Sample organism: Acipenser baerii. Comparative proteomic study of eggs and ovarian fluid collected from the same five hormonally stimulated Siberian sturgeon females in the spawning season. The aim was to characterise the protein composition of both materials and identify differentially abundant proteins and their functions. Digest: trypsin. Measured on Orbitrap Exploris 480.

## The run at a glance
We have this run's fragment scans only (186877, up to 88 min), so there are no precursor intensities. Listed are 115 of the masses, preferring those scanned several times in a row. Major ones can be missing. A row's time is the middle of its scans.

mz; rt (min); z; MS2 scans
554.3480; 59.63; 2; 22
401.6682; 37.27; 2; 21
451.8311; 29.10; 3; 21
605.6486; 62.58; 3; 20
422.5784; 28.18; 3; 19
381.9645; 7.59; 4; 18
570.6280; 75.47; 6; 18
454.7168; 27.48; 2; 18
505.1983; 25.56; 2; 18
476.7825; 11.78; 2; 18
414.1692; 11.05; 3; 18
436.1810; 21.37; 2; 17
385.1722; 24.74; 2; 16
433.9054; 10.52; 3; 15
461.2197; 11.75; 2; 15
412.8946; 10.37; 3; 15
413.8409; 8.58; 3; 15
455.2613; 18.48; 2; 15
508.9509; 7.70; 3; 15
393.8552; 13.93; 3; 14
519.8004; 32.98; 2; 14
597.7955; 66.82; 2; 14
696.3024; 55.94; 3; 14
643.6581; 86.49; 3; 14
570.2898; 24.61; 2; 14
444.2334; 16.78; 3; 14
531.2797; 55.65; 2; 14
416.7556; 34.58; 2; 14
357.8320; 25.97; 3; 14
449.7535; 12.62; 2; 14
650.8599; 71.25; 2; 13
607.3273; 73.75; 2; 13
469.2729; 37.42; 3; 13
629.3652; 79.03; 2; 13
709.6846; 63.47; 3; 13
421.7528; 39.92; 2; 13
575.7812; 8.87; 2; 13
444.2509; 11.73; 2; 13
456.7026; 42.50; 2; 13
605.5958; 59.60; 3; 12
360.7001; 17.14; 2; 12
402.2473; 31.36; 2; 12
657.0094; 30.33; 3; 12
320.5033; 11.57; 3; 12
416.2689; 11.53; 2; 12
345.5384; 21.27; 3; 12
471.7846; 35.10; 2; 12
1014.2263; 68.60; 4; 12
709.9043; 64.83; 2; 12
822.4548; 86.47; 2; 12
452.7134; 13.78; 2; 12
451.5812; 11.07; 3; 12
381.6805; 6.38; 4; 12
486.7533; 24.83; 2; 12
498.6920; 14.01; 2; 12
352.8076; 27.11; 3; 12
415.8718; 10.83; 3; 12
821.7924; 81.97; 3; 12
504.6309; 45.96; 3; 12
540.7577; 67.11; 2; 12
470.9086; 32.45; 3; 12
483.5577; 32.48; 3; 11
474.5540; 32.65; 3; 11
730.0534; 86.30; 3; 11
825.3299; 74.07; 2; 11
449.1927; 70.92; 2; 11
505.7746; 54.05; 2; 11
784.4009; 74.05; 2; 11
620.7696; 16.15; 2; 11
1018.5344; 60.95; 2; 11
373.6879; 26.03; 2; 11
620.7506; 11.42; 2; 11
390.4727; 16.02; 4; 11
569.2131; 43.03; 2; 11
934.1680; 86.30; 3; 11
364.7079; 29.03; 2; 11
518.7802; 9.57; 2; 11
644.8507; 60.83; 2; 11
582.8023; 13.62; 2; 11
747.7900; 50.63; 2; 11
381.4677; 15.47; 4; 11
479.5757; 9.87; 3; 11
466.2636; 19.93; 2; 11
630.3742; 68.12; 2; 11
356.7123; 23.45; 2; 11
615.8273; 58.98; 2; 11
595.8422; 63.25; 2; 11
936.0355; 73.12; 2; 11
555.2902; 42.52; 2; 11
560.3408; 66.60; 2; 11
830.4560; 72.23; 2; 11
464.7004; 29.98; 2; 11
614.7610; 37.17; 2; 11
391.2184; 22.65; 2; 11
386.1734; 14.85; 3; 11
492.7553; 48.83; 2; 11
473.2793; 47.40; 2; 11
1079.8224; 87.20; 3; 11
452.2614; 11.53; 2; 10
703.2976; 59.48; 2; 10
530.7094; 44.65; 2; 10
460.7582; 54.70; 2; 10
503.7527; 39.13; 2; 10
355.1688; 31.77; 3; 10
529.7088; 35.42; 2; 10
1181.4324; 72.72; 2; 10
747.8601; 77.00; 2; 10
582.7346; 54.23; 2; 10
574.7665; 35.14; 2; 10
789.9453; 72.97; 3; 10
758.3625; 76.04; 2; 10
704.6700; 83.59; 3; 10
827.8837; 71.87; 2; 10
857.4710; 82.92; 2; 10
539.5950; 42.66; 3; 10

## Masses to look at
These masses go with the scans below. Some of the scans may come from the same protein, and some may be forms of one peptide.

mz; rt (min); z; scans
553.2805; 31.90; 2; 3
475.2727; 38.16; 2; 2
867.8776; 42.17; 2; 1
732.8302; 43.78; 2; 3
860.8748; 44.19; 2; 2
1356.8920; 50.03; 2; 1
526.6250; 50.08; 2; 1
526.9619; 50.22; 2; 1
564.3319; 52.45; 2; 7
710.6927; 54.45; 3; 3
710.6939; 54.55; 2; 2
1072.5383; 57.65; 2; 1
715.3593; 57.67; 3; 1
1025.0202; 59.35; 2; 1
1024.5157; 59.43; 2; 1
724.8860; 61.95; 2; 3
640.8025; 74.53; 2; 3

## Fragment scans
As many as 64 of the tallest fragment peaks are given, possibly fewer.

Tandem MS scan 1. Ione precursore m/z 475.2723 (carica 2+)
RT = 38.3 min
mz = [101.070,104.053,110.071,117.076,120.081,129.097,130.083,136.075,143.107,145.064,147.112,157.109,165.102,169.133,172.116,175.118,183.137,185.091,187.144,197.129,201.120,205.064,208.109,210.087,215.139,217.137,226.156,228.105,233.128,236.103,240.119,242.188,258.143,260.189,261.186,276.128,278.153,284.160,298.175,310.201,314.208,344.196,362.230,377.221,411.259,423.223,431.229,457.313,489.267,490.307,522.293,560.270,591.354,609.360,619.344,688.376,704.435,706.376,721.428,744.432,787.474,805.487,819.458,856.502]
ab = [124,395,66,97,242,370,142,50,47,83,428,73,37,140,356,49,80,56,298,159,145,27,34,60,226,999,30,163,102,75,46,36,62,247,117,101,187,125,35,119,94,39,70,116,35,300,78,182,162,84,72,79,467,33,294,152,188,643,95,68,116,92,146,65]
Leading candidate: GSTITLVMK
Est. probability: 0.98
Protein: Endoplasmin (EOD39_4574, A0A444UI11, Acipenser ruthenus)
Fragment matches: 104.053 imm M | 147.112 y1 | 278.153 y2 | 314.208 internal TLV | 377.221 y3 | 490.307 y4 | 591.354 y5 | 704.435 y6 | 787.474 y7-H2O | 805.487 y7
Looks chimeric with: MISPVFEK (2+, m/z 475.75): 423.223 y3 | 522.293 y4 | 619.344 y5 | 706.376 y6 | 819.458 y7

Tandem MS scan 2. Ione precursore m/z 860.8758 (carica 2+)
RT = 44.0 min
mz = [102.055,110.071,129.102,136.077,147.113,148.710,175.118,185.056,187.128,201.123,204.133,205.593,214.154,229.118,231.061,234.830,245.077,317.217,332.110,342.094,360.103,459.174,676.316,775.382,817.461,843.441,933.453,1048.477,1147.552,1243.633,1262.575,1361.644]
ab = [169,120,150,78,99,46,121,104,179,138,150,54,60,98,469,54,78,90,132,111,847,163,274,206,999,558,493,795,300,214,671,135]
Leading candidate: DDEVDVDGTVEDDLGK
Est. probability: 0.99
Protein: Endoplasmin (EOD39_4574, A0A444UI11, Acipenser ruthenus)
Fragment matches: 102.055 imm E | 129.102 y1-H2O | 147.113 y1 | 201.123 internal TV | 204.133 y2 | 229.118 internal EV | 231.061 b2 | 245.077 internal DE | 317.217 y3 | 332.110 a3 | 342.094 b3-H2O | 360.103 b3 | 459.174 b4 | 676.316 y6 | 775.382 y7 | 933.453 y9 | 1048.477 y10 | 1147.552 y11 | 1262.575 y12 | 1361.644 y13

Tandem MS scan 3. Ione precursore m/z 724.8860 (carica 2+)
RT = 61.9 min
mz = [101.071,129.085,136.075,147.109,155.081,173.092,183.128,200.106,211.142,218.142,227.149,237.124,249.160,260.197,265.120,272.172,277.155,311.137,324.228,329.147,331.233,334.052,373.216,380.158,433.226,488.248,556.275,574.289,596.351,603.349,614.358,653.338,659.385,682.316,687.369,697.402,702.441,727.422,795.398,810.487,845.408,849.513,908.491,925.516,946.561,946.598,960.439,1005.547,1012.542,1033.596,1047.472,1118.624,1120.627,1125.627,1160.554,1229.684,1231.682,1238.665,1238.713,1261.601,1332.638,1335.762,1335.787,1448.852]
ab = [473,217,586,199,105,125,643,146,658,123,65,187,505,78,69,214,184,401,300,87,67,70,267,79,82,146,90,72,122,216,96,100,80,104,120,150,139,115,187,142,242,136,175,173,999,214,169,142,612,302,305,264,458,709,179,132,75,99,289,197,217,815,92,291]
Leading candidate: EAQSSPFVETLLK
Est. probability: 0.99
Protein: a variant or close relative of Endoplasmin (EOD39_4574, A0A444UI11, Acipenser ruthenus)
Fragment matches: 101.071 imm Q | 173.092 a2 | 260.197 y2 | 311.137 b3-H2O | 329.147 b3 | 702.441 y6 | 849.513 y7 | 946.561 y8 | 1033.596 y9 | 1120.627 y10
Looks chimeric with: IPLLSDLTHQIAK (2+, m/z 724.93): 211.142 b2 | 324.228 b3 | 331.233 y3 | 596.351 y5 | 697.402 y6 | 810.487 y7 | 925.516 y8 | 1012.542 y9 | 1118.624 b10 | 1125.627 y10 | 1238.713 y11 | 1335.762 y12

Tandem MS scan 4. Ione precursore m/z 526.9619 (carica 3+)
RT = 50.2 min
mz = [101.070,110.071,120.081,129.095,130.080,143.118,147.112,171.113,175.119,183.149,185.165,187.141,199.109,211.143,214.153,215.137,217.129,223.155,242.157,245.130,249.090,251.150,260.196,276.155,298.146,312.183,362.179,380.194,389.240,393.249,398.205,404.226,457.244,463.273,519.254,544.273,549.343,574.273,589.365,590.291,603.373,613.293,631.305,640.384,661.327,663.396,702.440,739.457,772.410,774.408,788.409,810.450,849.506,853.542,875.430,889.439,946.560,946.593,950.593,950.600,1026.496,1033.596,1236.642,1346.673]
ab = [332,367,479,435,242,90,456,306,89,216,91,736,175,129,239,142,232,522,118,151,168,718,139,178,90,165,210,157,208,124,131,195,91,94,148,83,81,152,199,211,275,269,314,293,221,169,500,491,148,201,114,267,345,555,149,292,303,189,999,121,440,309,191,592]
Leading candidate: KEAQSSPFVETLLK picked at isotope +2
Est. probability: 0.99
Protein: a variant or close relative of Endoplasmin (EOD39_4574, A0A444UI11, Acipenser ruthenus)
Fragment matches: 101.070 imm Q | 120.081 imm F | 147.112 y1 | 187.141 y3^2 | 260.196 y2 | 457.244 b4 | 544.273 b5 | 603.373 y5 | 613.293 b6-H2O | 631.305 b6 | 702.440 y6 | 849.506 y7 | 875.430 b8 | 946.560 y8 | 1033.596 y9

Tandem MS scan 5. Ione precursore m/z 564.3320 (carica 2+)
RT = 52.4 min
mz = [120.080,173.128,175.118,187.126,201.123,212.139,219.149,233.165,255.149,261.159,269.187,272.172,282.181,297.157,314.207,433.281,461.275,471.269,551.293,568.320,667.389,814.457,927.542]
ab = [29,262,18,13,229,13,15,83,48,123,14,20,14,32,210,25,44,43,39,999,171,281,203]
Leading candidate: SILFVPGAAPR
Est. probability: 0.99
Protein: Endoplasmin (EOD39_4574, A0A444UI11, Acipenser ruthenus)
Fragment matches: 120.080 imm F | 173.128 a2 | 175.118 y1 | 201.123 b2 | 233.165 internal LF-CO | 255.149 y2-NH3 | 261.159 internal LF | 272.172 y2 | 297.157 internal PGAA | 314.207 b3 | 433.281 a4 | 461.275 b4 | 471.269 y5 | 551.293 y6-NH3 | 568.320 y6 | 667.389 y7 | 814.457 y8 | 927.542 y9

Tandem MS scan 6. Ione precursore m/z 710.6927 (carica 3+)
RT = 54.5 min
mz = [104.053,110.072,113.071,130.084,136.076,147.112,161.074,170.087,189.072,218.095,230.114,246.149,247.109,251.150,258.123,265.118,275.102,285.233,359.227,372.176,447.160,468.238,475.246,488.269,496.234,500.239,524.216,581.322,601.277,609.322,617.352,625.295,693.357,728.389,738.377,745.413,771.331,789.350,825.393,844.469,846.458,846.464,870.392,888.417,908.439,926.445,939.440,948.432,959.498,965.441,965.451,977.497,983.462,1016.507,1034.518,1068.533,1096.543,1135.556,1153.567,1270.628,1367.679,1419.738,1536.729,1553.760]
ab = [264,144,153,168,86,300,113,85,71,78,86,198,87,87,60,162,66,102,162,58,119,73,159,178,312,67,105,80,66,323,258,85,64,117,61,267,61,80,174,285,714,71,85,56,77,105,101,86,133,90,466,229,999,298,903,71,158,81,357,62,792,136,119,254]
Leading candidate: NMLHITDTGIGMTQEELVK
Est. probability: 0.99
Protein: Endoplasmin (EOD39_4574, A0A444UI11, Acipenser ruthenus)
Fragment matches: 104.053 imm M | 110.072 imm H | 130.084 y1-NH3 | 147.112 y1 | 218.095 a2 | 230.114 internal TQ | 251.150 internal LH | 372.176 internal EEL | 468.238 a4 | 496.234 b4 | 500.239 internal QEEL | 581.322 a5 | 609.322 b5 | 617.352 y5 | 728.389 y6-NH3 | 745.413 y6 | 825.393 b7 | 846.458 y7 | 926.445 b8 | 965.451 b9-H2O | 977.497 y8 | 983.462 b9 | 1016.507 y9-H2O | 1034.518 y9 | 1096.543 b10 | 1135.556 b11-H2O | 1153.567 b11

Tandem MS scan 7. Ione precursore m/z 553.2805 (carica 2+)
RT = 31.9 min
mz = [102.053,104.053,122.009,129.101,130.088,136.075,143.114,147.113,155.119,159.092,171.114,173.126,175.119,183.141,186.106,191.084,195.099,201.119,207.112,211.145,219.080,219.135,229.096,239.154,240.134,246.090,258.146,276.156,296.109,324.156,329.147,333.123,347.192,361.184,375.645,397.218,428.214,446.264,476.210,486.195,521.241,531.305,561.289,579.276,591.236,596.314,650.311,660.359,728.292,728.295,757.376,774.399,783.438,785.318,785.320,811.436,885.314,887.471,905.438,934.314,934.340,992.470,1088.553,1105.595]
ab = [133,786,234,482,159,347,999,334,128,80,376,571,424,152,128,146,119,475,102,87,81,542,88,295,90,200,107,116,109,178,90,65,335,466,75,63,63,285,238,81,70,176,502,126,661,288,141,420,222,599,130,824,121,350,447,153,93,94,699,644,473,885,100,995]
Leading candidate: LSMNVDVAEK
Est. probability: 0.99
Protein: a variant or close relative of Endoplasmin (EOD39_4574, A0A444UI11, Acipenser ruthenus)
Fragment matches: 104.053 imm M | 129.101 y1-H2O | 130.088 y1-NH3 | 147.113 y1 | 173.126 a2 | 258.146 y2-H2O | 276.156 y2 | 329.147 internal NVD | 333.123 internal SMN | 347.192 y3 | 428.214 internal NVDV | 446.264 y4 | 561.289 y5 | 660.359 y6 | 757.376 y7-NH3 | 774.399 y7 | 905.438 y8 | 992.470 y9

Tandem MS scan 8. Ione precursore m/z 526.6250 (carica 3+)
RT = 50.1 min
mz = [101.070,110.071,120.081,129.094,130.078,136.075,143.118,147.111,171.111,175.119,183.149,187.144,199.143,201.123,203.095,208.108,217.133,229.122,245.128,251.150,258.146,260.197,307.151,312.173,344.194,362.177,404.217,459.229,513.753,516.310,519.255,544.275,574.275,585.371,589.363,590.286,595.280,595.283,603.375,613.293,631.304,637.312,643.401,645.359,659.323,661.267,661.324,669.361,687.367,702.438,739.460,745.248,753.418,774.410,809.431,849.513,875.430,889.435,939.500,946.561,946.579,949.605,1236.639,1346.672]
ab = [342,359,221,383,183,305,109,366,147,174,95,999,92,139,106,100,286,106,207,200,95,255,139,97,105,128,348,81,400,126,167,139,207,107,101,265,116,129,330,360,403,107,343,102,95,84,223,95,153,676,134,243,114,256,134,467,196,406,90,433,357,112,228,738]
Leading candidate: KEAQSSPFVETLLK picked at isotope +1
Est. probability: 0.99
Protein: a variant or close relative of Endoplasmin (EOD39_4574, A0A444UI11, Acipenser ruthenus)
Fragment matches: 101.070 imm Q | 120.081 imm F | 147.111 y1 | 187.144 y3^2 | 229.122 b4^2 | 258.146 b2 | 260.197 y2 | 307.151 b6-H2O^2 | 544.275 b5 | 585.371 y5-H2O | 603.375 y5 | 613.293 b6-H2O | 631.304 b6 | 687.367 internal PFVETL | 702.438 y6 | 849.513 y7 | 875.430 b8 | 946.561 y8

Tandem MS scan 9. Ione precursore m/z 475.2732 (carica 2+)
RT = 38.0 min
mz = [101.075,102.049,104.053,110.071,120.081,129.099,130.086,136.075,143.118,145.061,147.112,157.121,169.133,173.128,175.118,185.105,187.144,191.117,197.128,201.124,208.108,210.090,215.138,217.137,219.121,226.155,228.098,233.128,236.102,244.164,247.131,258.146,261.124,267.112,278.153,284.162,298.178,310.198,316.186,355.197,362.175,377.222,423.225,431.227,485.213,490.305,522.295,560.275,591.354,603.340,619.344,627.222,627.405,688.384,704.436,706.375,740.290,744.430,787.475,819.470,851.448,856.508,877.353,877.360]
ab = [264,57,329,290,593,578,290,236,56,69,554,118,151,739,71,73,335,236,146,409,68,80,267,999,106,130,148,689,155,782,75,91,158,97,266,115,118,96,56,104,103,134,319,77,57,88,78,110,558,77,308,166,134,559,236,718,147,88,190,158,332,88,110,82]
The same precursor as scan 1 and at about the same time. Shared peaks include that scan's y1, y2, y3, y4, y5 and y6.
Leading candidate: GSTITLVMK
Est. probability: 0.98
Protein: Endoplasmin (EOD39_4574, A0A444UI11, Acipenser ruthenus)
Fragment matches: 104.053 imm M | 130.086 y1-NH3 | 145.061 b2 | 147.112 y1 | 228.098 b3-H2O | 261.124 y2-NH3 | 278.153 y2 | 377.222 y3 | 490.305 y4 | 591.354 y5 | 704.436 y6 | 787.475 y7-H2O
Looks chimeric with: MISPVFEK (2+, m/z 475.75): 423.225 y3 | 522.295 y4 | 619.344 y5 | 706.375 y6

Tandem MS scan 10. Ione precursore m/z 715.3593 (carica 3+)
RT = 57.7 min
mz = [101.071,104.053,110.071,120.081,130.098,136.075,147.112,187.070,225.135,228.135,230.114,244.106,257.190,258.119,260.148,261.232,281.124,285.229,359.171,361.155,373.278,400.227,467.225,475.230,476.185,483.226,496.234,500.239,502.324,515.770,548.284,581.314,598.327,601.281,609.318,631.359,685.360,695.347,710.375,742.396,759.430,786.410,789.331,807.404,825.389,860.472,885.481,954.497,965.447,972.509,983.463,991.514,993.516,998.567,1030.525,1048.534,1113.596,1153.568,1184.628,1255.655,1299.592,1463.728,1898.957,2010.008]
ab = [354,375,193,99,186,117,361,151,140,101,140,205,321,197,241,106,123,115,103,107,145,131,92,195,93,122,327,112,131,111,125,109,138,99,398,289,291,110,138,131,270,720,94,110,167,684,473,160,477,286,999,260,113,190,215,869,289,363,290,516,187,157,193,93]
Leading candidate: NMLHITDTGIGMTQEELIK
Est. probability: 0.99
Protein: a variant or close relative of Endoplasmin (EOD39_4574, A0A444UI11, Acipenser ruthenus)
Fragment matches: 101.071 imm Q | 104.053 imm M | 110.071 imm H | 147.112 y1 | 228.135 internal GIG | 230.114 internal TQ | 359.171 b3 | 361.155 internal MTQ | 373.278 y3 | 467.225 internal HITD | 483.226 b9-H2O^2 | 496.234 b4 | 500.239 internal QEEL | 502.324 y4 | 515.770 y9-H2O^2 | 581.314 y10^2 | 609.318 b5 | 631.359 y5 | 710.375 b6 | 742.396 y6-NH3 | 759.430 y6 | 825.389 b7 | 860.472 y7 | 965.447 b9-H2O | 983.463 b9 | 991.514 y8 | 1030.525 y9-H2O | 1048.534 y9 | 1153.568 b11
Looks chimeric with: ADQDTMQVAADIVTSSHVQK (3+, m/z 715.35): 187.070 b2 | 598.327 y5 | 685.360 y6 | 786.410 y7 | 885.481 y8 | 998.567 y9 | 1113.596 y10 | 1184.628 y11

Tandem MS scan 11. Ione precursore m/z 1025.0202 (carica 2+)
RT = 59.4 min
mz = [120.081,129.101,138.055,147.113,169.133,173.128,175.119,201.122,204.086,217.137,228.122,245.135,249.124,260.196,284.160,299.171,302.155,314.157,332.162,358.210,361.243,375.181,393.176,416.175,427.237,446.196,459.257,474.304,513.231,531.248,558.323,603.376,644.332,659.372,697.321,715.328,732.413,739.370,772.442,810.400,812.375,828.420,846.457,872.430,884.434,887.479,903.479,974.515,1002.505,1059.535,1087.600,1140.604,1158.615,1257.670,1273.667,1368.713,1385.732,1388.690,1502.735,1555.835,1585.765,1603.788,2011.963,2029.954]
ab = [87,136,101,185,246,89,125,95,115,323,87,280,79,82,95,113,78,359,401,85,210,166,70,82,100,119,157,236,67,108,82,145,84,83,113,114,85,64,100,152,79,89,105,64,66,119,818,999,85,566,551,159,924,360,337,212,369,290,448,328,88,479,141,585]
Leading candidate: LMSLTNDDALAGNEELTIK picked at isotope +1
Est. probability: 0.99
Protein: Endoplasmin (EOD39_4574, A0A444UI11, Acipenser ruthenus)
Fragment matches: 129.101 y1-H2O | 147.113 y1 | 173.128 internal SL-CO | 201.122 internal SL | 217.137 a2 | 245.135 b2 | 260.196 y2 | 314.157 b3-H2O | 332.162 b3 | 361.243 y3 | 427.237 b4-H2O | 603.376 y5 | 732.413 y6 | 846.457 y7 | 903.479 y8 | 974.515 y9 | 1087.600 y10 | 1273.667 y12 | 1388.690 y13 | 1502.735 y14 | 1585.765 y15-H2O | 1603.788 y15

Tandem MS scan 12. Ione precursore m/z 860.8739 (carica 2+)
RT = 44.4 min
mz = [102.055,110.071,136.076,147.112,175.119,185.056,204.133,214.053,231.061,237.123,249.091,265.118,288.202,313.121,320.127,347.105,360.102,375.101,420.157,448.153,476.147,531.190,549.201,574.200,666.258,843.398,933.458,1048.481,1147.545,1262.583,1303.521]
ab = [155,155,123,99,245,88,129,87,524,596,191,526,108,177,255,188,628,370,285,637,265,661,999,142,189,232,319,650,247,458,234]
The same precursor as scan 2 and at about the same time. Shared peaks include that scan's b2, b3, y1, y2, y9, y10, y11 and y12.
Leading candidate: DDEVDVDGTVEDDLGK
Est. probability: 0.99
Protein: Endoplasmin (EOD39_4574, A0A444UI11, Acipenser ruthenus)
Fragment matches: 102.055 imm E | 147.112 y1 | 204.133 y2 | 231.061 b2 | 360.102 b3 | 574.200 b5 | 933.458 y9 | 1048.481 y10 | 1147.545 y11 | 1262.583 y12

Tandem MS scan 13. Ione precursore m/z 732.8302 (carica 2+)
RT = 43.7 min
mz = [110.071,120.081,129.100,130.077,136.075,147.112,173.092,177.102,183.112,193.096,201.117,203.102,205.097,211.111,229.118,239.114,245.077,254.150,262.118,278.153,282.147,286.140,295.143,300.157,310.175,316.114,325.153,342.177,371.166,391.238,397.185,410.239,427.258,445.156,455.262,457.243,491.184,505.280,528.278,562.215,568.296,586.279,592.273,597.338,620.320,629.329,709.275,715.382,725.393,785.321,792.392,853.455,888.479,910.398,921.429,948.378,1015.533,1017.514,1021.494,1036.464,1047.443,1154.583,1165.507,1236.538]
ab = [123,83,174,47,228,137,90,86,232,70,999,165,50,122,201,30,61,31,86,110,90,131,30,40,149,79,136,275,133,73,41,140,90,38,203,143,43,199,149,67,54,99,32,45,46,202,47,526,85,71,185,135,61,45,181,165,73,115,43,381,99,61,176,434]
Leading candidate: EVAEDEYTAFYK
Est. probability: 0.99
Protein: a variant or close relative of Endoplasmin (EOD39_4574, A0A444UI11, Acipenser ruthenus)
Fragment matches: 120.081 imm F | 136.075 imm Y | 147.112 y1 | 229.118 b2 | 282.147 b3-H2O | 300.157 b3 | 310.175 y2 | 316.114 internal AED | 445.156 internal AEDE | 457.243 y3 | 528.278 y4 | 629.329 y5 | 792.392 y6 | 921.429 y7 | 1036.464 y8 | 1165.507 y9 | 1236.538 y10
Looks chimeric with: GFGYGQGAGALIHSQ (2+, m/z 731.86): 205.097 b2 | 262.118 b3 | 371.166 y3 | 597.338 y5 | 725.393 y7 | 853.455 y9

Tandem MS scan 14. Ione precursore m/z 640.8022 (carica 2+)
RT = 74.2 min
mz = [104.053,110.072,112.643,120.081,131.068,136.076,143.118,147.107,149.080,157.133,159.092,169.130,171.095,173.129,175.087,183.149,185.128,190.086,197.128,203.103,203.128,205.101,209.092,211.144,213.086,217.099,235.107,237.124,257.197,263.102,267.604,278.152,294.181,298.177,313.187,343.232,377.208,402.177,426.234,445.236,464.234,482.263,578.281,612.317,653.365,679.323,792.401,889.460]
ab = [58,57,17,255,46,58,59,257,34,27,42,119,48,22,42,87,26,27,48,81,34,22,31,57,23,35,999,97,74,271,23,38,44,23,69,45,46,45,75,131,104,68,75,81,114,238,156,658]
Leading candidate: DFEPLTNWMK
Est. probability: 0.99
Protein: a variant or close relative of Endoplasmin (EOD39_4574, A0A444UI11, Acipenser ruthenus)
Fragment matches: 104.053 imm M | 120.081 imm F | 159.092 imm W | 183.149 internal PL-CO | 211.144 internal PL | 235.107 a2 | 263.102 b2 | 278.152 y2 | 402.177 internal TNW | 426.234 internal PLTN | 445.236 y7^2 | 464.234 y3 | 578.281 y4 | 612.317 internal PLTNW | 679.323 y5 | 792.401 y6 | 889.460 y7

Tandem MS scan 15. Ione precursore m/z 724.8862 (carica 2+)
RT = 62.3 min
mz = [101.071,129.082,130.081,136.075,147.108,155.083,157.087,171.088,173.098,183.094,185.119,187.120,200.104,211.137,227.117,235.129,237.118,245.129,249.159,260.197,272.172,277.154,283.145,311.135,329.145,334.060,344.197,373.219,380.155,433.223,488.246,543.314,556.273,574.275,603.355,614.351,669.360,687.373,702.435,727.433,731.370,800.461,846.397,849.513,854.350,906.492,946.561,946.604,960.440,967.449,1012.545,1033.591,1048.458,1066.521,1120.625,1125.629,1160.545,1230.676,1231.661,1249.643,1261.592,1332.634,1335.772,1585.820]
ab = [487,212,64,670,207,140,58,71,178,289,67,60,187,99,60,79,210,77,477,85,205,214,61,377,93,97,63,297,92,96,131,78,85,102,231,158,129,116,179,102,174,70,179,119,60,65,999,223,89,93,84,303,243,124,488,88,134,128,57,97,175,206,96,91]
Same precursor as scan 3 and at about the same time. Recurring here: that scan's b3, y2, y6, y7, y8, y9 and y10.
Leading candidate: EAQSSPFVETLLK
Est. probability: 0.99
Protein: a variant or close relative of Endoplasmin (EOD39_4574, A0A444UI11, Acipenser ruthenus)
Fragment matches: 101.071 imm Q | 260.197 y2 | 311.135 b3-H2O | 329.145 b3 | 344.197 internal PFV | 687.373 internal PFVETL | 702.435 y6 | 846.397 b8 | 849.513 y7 | 946.561 y8 | 1033.591 y9 | 1120.625 y10 | 1230.676 y11-H2O | 1231.661 y11-NH3
Looks chimeric with: LYVDSC[+45.9877]IATLSDNKDSEPR (3+, m/z 724.67): 272.172 y2 | 277.154 b2 | 488.246 y4 | 731.370 y6 | 960.440 y8 | 1332.634 y12

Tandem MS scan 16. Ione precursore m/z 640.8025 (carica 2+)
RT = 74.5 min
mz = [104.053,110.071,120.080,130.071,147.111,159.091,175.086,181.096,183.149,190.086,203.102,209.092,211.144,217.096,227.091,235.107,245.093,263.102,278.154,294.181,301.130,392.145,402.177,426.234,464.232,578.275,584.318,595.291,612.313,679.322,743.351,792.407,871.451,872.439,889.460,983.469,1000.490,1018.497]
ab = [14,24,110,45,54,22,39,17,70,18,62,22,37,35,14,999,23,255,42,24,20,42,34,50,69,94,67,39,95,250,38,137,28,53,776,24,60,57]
The same precursor as scan 14 and at about the same time. Shared peaks include that scan's b2, y2, y3, y4, y5, y6 and y7.
Leading candidate: DFEPLTNWMK
Est. probability: 0.99
Protein: a variant or close relative of Endoplasmin (EOD39_4574, A0A444UI11, Acipenser ruthenus)
Fragment matches: 104.053 imm M | 120.080 imm F | 147.111 y1 | 159.091 imm W | 183.149 internal PL-CO | 211.144 internal PL | 235.107 a2 | 245.093 b2-H2O | 263.102 b2 | 278.154 y2 | 301.130 internal NW | 392.145 b3 | 402.177 internal TNW | 426.234 internal PLTN | 464.232 y3 | 578.275 y4 | 612.313 internal PLTNW | 679.322 y5 | 743.351 internal PLTNWM | 792.407 y6 | 871.451 y7-H2O | 872.439 y7-NH3 | 889.460 y7 | 1000.490 y8-H2O | 1018.497 y8

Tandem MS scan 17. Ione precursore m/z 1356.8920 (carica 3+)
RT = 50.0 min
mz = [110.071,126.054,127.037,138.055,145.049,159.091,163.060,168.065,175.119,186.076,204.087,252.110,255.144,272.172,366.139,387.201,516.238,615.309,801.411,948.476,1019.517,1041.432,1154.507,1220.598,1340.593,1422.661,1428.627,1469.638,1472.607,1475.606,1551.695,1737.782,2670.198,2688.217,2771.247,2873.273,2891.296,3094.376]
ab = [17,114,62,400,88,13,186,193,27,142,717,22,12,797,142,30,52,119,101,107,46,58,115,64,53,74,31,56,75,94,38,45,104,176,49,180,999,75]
Leading candidate: HNN[+1378.4757]DTQQIWESDSNAFSVVEDPR picked at isotope +2
Est. probability: 0.90
Protein: Endoplasmin (EOD39_4574, A0A444UI11, Acipenser ruthenus)
Fragment matches: 110.071 imm H | 138.055 oxonium HexNAc fragment | 159.091 imm W | 168.065 oxonium HexNAc-2H2O | 175.119 y1 | 186.076 oxonium HexNAc-H2O | 204.087 oxonium HexNAc | 252.110 b2 | 255.144 y2-NH3 | 272.172 y2 | 366.139 oxonium HexHexNAc | 387.201 y3 | 516.238 y4 | 615.309 y5 | 801.411 y7 | 948.476 y8 | 1019.517 y9 | 1220.598 y11 | 1422.661 y13 | 1551.695 y14 | 1737.782 y15 | 2688.217 Y0 | 2891.296 Y1 | 3094.376 Y2

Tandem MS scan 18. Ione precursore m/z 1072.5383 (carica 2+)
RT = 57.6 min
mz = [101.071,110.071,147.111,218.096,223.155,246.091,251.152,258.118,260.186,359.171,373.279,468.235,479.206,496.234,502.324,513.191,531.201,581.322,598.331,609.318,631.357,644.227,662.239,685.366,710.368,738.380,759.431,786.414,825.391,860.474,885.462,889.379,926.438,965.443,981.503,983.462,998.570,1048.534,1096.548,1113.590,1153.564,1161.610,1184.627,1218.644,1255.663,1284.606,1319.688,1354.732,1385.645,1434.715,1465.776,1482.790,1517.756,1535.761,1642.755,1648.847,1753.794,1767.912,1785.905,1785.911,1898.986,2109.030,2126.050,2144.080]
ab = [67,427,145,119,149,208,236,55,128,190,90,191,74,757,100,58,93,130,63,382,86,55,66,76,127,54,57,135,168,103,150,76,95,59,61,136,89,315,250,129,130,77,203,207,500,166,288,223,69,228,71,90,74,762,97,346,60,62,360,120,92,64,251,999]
Same neutral mass as scan 10, in a different charge state and at about the same time. Shared peaks include that scan's b9, b11, y1, y3, y4, y6, y7 and y9.
Leading candidate: NMLHITDTGIGMTQEELIK
Est. probability: 0.99
Protein: a variant or close relative of Endoplasmin (EOD39_4574, A0A444UI11, Acipenser ruthenus)
Fragment matches: 101.071 imm Q | 110.071 imm H | 147.111 y1 | 218.096 a2 | 223.155 internal LH-CO | 246.091 b2 | 251.152 internal LH | 359.171 b3 | 373.279 y3 | 479.206 b4-NH3 | 496.234 b4 | 502.324 y4 | 581.322 a5 | 609.318 b5 | 710.368 b6 | 759.431 y6 | 825.391 b7 | 860.474 y7 | 926.438 b8 | 965.443 b9-H2O | 983.462 b9 | 1048.534 y9 | 1096.548 b10 | 1153.564 b11 | 1161.610 y10 | 1218.644 y11 | 1284.606 b12 | 1319.688 y12 | 1385.645 b13 | 1434.715 y13 | 1517.756 y14-H2O | 1535.761 y14 | 1642.755 b15 | 1648.847 y15 | 1753.794 b16-H2O | 1767.912 y16-H2O | 1785.905 y16 | 1898.986 y17 | 2144.080 p

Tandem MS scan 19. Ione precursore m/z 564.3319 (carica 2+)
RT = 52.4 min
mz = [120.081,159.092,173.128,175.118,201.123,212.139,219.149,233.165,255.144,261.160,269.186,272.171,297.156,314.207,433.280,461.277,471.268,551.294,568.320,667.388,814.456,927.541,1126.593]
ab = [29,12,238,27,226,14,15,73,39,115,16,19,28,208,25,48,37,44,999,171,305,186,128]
Same precursor as scan 5 and at about the same time. Shared peaks include scan 5's b4, y1, y2, y5, y6, y7, y8 and y9.
Leading candidate: SILFVPGAAPR
Est. probability: 0.99
Protein: Endoplasmin (EOD39_4574, A0A444UI11, Acipenser ruthenus)
Fragment matches: 120.081 imm F | 173.128 a2 | 175.118 y1 | 201.123 b2 | 233.165 internal LF-CO | 255.144 y2-NH3 | 261.160 internal LF | 272.171 y2 | 297.156 internal PGAA | 314.207 b3 | 433.280 a4 | 461.277 b4 | 471.268 y5 | 551.294 y6-NH3 | 568.320 y6 | 667.388 y7 | 814.456 y8 | 927.541 y9

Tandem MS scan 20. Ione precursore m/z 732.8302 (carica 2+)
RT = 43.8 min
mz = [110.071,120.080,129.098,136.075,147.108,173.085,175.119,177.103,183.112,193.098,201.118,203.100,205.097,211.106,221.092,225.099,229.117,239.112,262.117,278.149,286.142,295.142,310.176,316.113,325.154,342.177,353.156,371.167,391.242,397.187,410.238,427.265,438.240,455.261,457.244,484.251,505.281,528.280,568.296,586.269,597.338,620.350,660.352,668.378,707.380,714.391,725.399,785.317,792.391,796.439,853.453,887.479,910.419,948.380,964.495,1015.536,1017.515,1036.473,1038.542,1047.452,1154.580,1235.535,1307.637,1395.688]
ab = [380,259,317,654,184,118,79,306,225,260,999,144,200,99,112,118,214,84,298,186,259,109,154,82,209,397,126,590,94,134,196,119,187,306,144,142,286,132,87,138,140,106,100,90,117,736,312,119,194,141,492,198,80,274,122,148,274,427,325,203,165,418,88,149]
Same precursor as scan 13 and at about the same time. Recurring here: scan 13's b2, y2, y3, y4 and y6.
Leading candidate: EVAEDEYTAFYK
Est. probability: 0.99
Protein: a variant or close relative of Endoplasmin (EOD39_4574, A0A444UI11, Acipenser ruthenus)
Fragment matches: 120.080 imm F | 136.075 imm Y | 211.106 b2-H2O | 229.117 b2 | 310.176 y2 | 457.244 y3 | 528.280 y4 | 792.391 y6
Looks chimeric with: GFGYGQGAGALIHSQ (2+, m/z 731.86): 205.097 b2 | 262.117 b3 | 371.167 y3 | 484.251 y4 | 597.338 y5 | 853.453 y9

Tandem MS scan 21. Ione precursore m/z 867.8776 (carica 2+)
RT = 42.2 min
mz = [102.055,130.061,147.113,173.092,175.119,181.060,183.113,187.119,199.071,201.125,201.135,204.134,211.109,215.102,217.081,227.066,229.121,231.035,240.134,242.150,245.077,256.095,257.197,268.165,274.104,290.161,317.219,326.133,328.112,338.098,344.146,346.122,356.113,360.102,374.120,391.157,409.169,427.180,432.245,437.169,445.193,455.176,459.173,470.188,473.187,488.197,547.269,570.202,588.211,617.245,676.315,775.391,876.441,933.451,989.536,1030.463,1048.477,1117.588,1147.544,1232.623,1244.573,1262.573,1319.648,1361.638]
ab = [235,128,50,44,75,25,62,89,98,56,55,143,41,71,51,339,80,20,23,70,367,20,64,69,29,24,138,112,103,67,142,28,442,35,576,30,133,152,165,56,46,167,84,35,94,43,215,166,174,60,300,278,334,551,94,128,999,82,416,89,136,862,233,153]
Leading candidate: EDEVDVDGTVEDDLGK
Est. probability: 0.99
Protein: a variant or close relative of Endoplasmin (EOD39_4574, A0A444UI11, Acipenser ruthenus)
Fragment matches: 102.055 a1 | 147.113 y1 | 183.113 internal TV-H2O | 201.125 internal TV | 204.134 y2 | 215.102 internal VD | 217.081 a2 | 227.066 b2-H2O | 245.077 b2 | 274.104 internal DGT | 317.219 y3 | 326.133 internal DEV-H2O | 344.146 internal DEV | 346.122 a3 | 356.113 b3-H2O | 360.102 internal EDD | 374.120 b3 | 432.245 y4 | 445.193 a4 | 455.176 b4-H2O | 459.173 internal DEVD | 473.187 b4 | 547.269 y5 | 570.202 b5-H2O | 588.211 b5 | 676.315 y6 | 933.451 y9 | 1030.463 y10-H2O | 1048.477 y10 | 1147.544 y11 | 1244.573 y12-H2O | 1262.573 y12 | 1361.638 y13

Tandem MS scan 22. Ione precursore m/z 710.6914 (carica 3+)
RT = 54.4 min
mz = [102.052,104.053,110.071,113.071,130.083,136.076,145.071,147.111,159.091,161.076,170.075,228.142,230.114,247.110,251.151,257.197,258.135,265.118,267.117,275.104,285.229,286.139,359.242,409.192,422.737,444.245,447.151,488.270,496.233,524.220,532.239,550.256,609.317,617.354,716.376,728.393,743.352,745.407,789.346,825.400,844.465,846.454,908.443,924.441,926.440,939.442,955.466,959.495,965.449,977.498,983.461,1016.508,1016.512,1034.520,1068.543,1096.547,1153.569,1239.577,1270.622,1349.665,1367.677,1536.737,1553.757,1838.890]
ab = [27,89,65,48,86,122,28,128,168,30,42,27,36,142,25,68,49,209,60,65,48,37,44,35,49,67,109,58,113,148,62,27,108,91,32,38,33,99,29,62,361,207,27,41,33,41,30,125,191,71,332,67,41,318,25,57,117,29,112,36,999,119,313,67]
Same precursor as scan 6 and at about the same time. Recurring here: that scan's b10, b11, y1, y5, y6, y7, y8 and y9.
Leading candidate: NMLHITDTGIGMTQEELVK
Est. probability: 0.99
Protein: Endoplasmin (EOD39_4574, A0A444UI11, Acipenser ruthenus)
Fragment matches: 104.053 imm M | 110.071 imm H | 147.111 y1 | 496.233 b4 | 609.317 b5 | 617.354 y5 | 745.407 y6 | 825.400 b7 | 846.454 y7 | 926.440 b8 | 955.466 a9 | 959.495 y8-H2O | 965.449 b9-H2O | 977.498 y8 | 983.461 b9 | 1016.508 y9-H2O | 1034.520 y9 | 1068.543 a10 | 1096.547 b10 | 1153.569 b11

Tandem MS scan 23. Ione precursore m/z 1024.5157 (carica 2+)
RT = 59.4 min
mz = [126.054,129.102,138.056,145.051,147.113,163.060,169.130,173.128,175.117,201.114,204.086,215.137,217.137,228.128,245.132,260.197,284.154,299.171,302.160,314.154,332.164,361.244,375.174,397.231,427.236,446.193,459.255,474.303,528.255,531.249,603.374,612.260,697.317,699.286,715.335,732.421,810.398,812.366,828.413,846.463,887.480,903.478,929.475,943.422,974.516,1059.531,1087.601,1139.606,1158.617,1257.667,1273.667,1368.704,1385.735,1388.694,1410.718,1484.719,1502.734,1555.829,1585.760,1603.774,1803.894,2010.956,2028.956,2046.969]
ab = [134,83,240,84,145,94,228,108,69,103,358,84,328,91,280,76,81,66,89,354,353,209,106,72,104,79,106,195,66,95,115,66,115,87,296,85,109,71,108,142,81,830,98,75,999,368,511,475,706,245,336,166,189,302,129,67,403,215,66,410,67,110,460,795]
Leading candidate: LMSLTNDDALAGNEELTIK
Est. probability: 0.99
Protein: Endoplasmin (EOD39_4574, A0A444UI11, Acipenser ruthenus)
Fragment matches: 129.102 y1-H2O | 147.113 y1 | 217.137 a2 | 245.132 b2 | 260.197 y2 | 314.154 b3-H2O | 332.164 b3 | 361.244 y3 | 427.236 b4-H2O | 603.374 y5 | 732.421 y6 | 846.463 y7 | 903.478 y8 | 943.422 b9-H2O | 974.516 y9 | 1087.601 y10 | 1273.667 y12 | 1388.694 y13 | 1484.719 y14-H2O | 1502.734 y14 | 1585.760 y15-H2O | 1603.774 y15 | 1803.894 y17

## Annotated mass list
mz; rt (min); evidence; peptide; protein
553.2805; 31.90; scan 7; LSMNVDVAEK; a variant or close relative of Endoplasmin (A0A444UI11)
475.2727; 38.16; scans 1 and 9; GSTITLVMK; Endoplasmin (A0A444UI11)
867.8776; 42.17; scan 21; EDEVDVDGTVEDDLGK; a variant or close relative of Endoplasmin (A0A444UI11)
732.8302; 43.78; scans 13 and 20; EVAEDEYTAFYK; a variant or close relative of Endoplasmin (A0A444UI11)
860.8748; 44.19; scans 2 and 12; DDEVDVDGTVEDDLGK; Endoplasmin (A0A444UI11)
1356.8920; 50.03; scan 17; HNN[+1378.4757]DTQQIWESDSNAFSVVEDPR picked at isotope +2; Endoplasmin (A0A444UI11)
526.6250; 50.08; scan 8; KEAQSSPFVETLLK picked at isotope +1; a variant or close relative of Endoplasmin (A0A444UI11)
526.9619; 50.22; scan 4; KEAQSSPFVETLLK picked at isotope +2; a variant or close relative of Endoplasmin (A0A444UI11)
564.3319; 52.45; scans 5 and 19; SILFVPGAAPR; Endoplasmin (A0A444UI11)
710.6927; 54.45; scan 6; NMLHITDTGIGMTQEELVK; Endoplasmin (A0A444UI11)
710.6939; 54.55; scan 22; NMLHITDTGIGMTQEELVK; Endoplasmin (A0A444UI11)
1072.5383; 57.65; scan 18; NMLHITDTGIGMTQEELIK; a variant or close relative of Endoplasmin (A0A444UI11)
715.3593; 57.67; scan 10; NMLHITDTGIGMTQEELIK; a variant or close relative of Endoplasmin (A0A444UI11)
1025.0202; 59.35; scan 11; LMSLTNDDALAGNEELTIK picked at isotope +1; Endoplasmin (A0A444UI11)
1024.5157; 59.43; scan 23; LMSLTNDDALAGNEELTIK; Endoplasmin (A0A444UI11)
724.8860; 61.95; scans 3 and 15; EAQSSPFVETLLK; a variant or close relative of Endoplasmin (A0A444UI11)
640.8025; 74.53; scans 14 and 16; DFEPLTNWMK; a variant or close relative of Endoplasmin (A0A444UI11)

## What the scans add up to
- Scans 1, 2, 3, 4, 5, 6, 7, 8, 9, 10, 11, 12, 13, 14, 15, 16, 17, 18, 19, 20, 21, 22 and 23: 13 peptides of Endoplasmin (EOD39_4574, A0A444UI11, Acipenser ruthenus) or of its close relatives.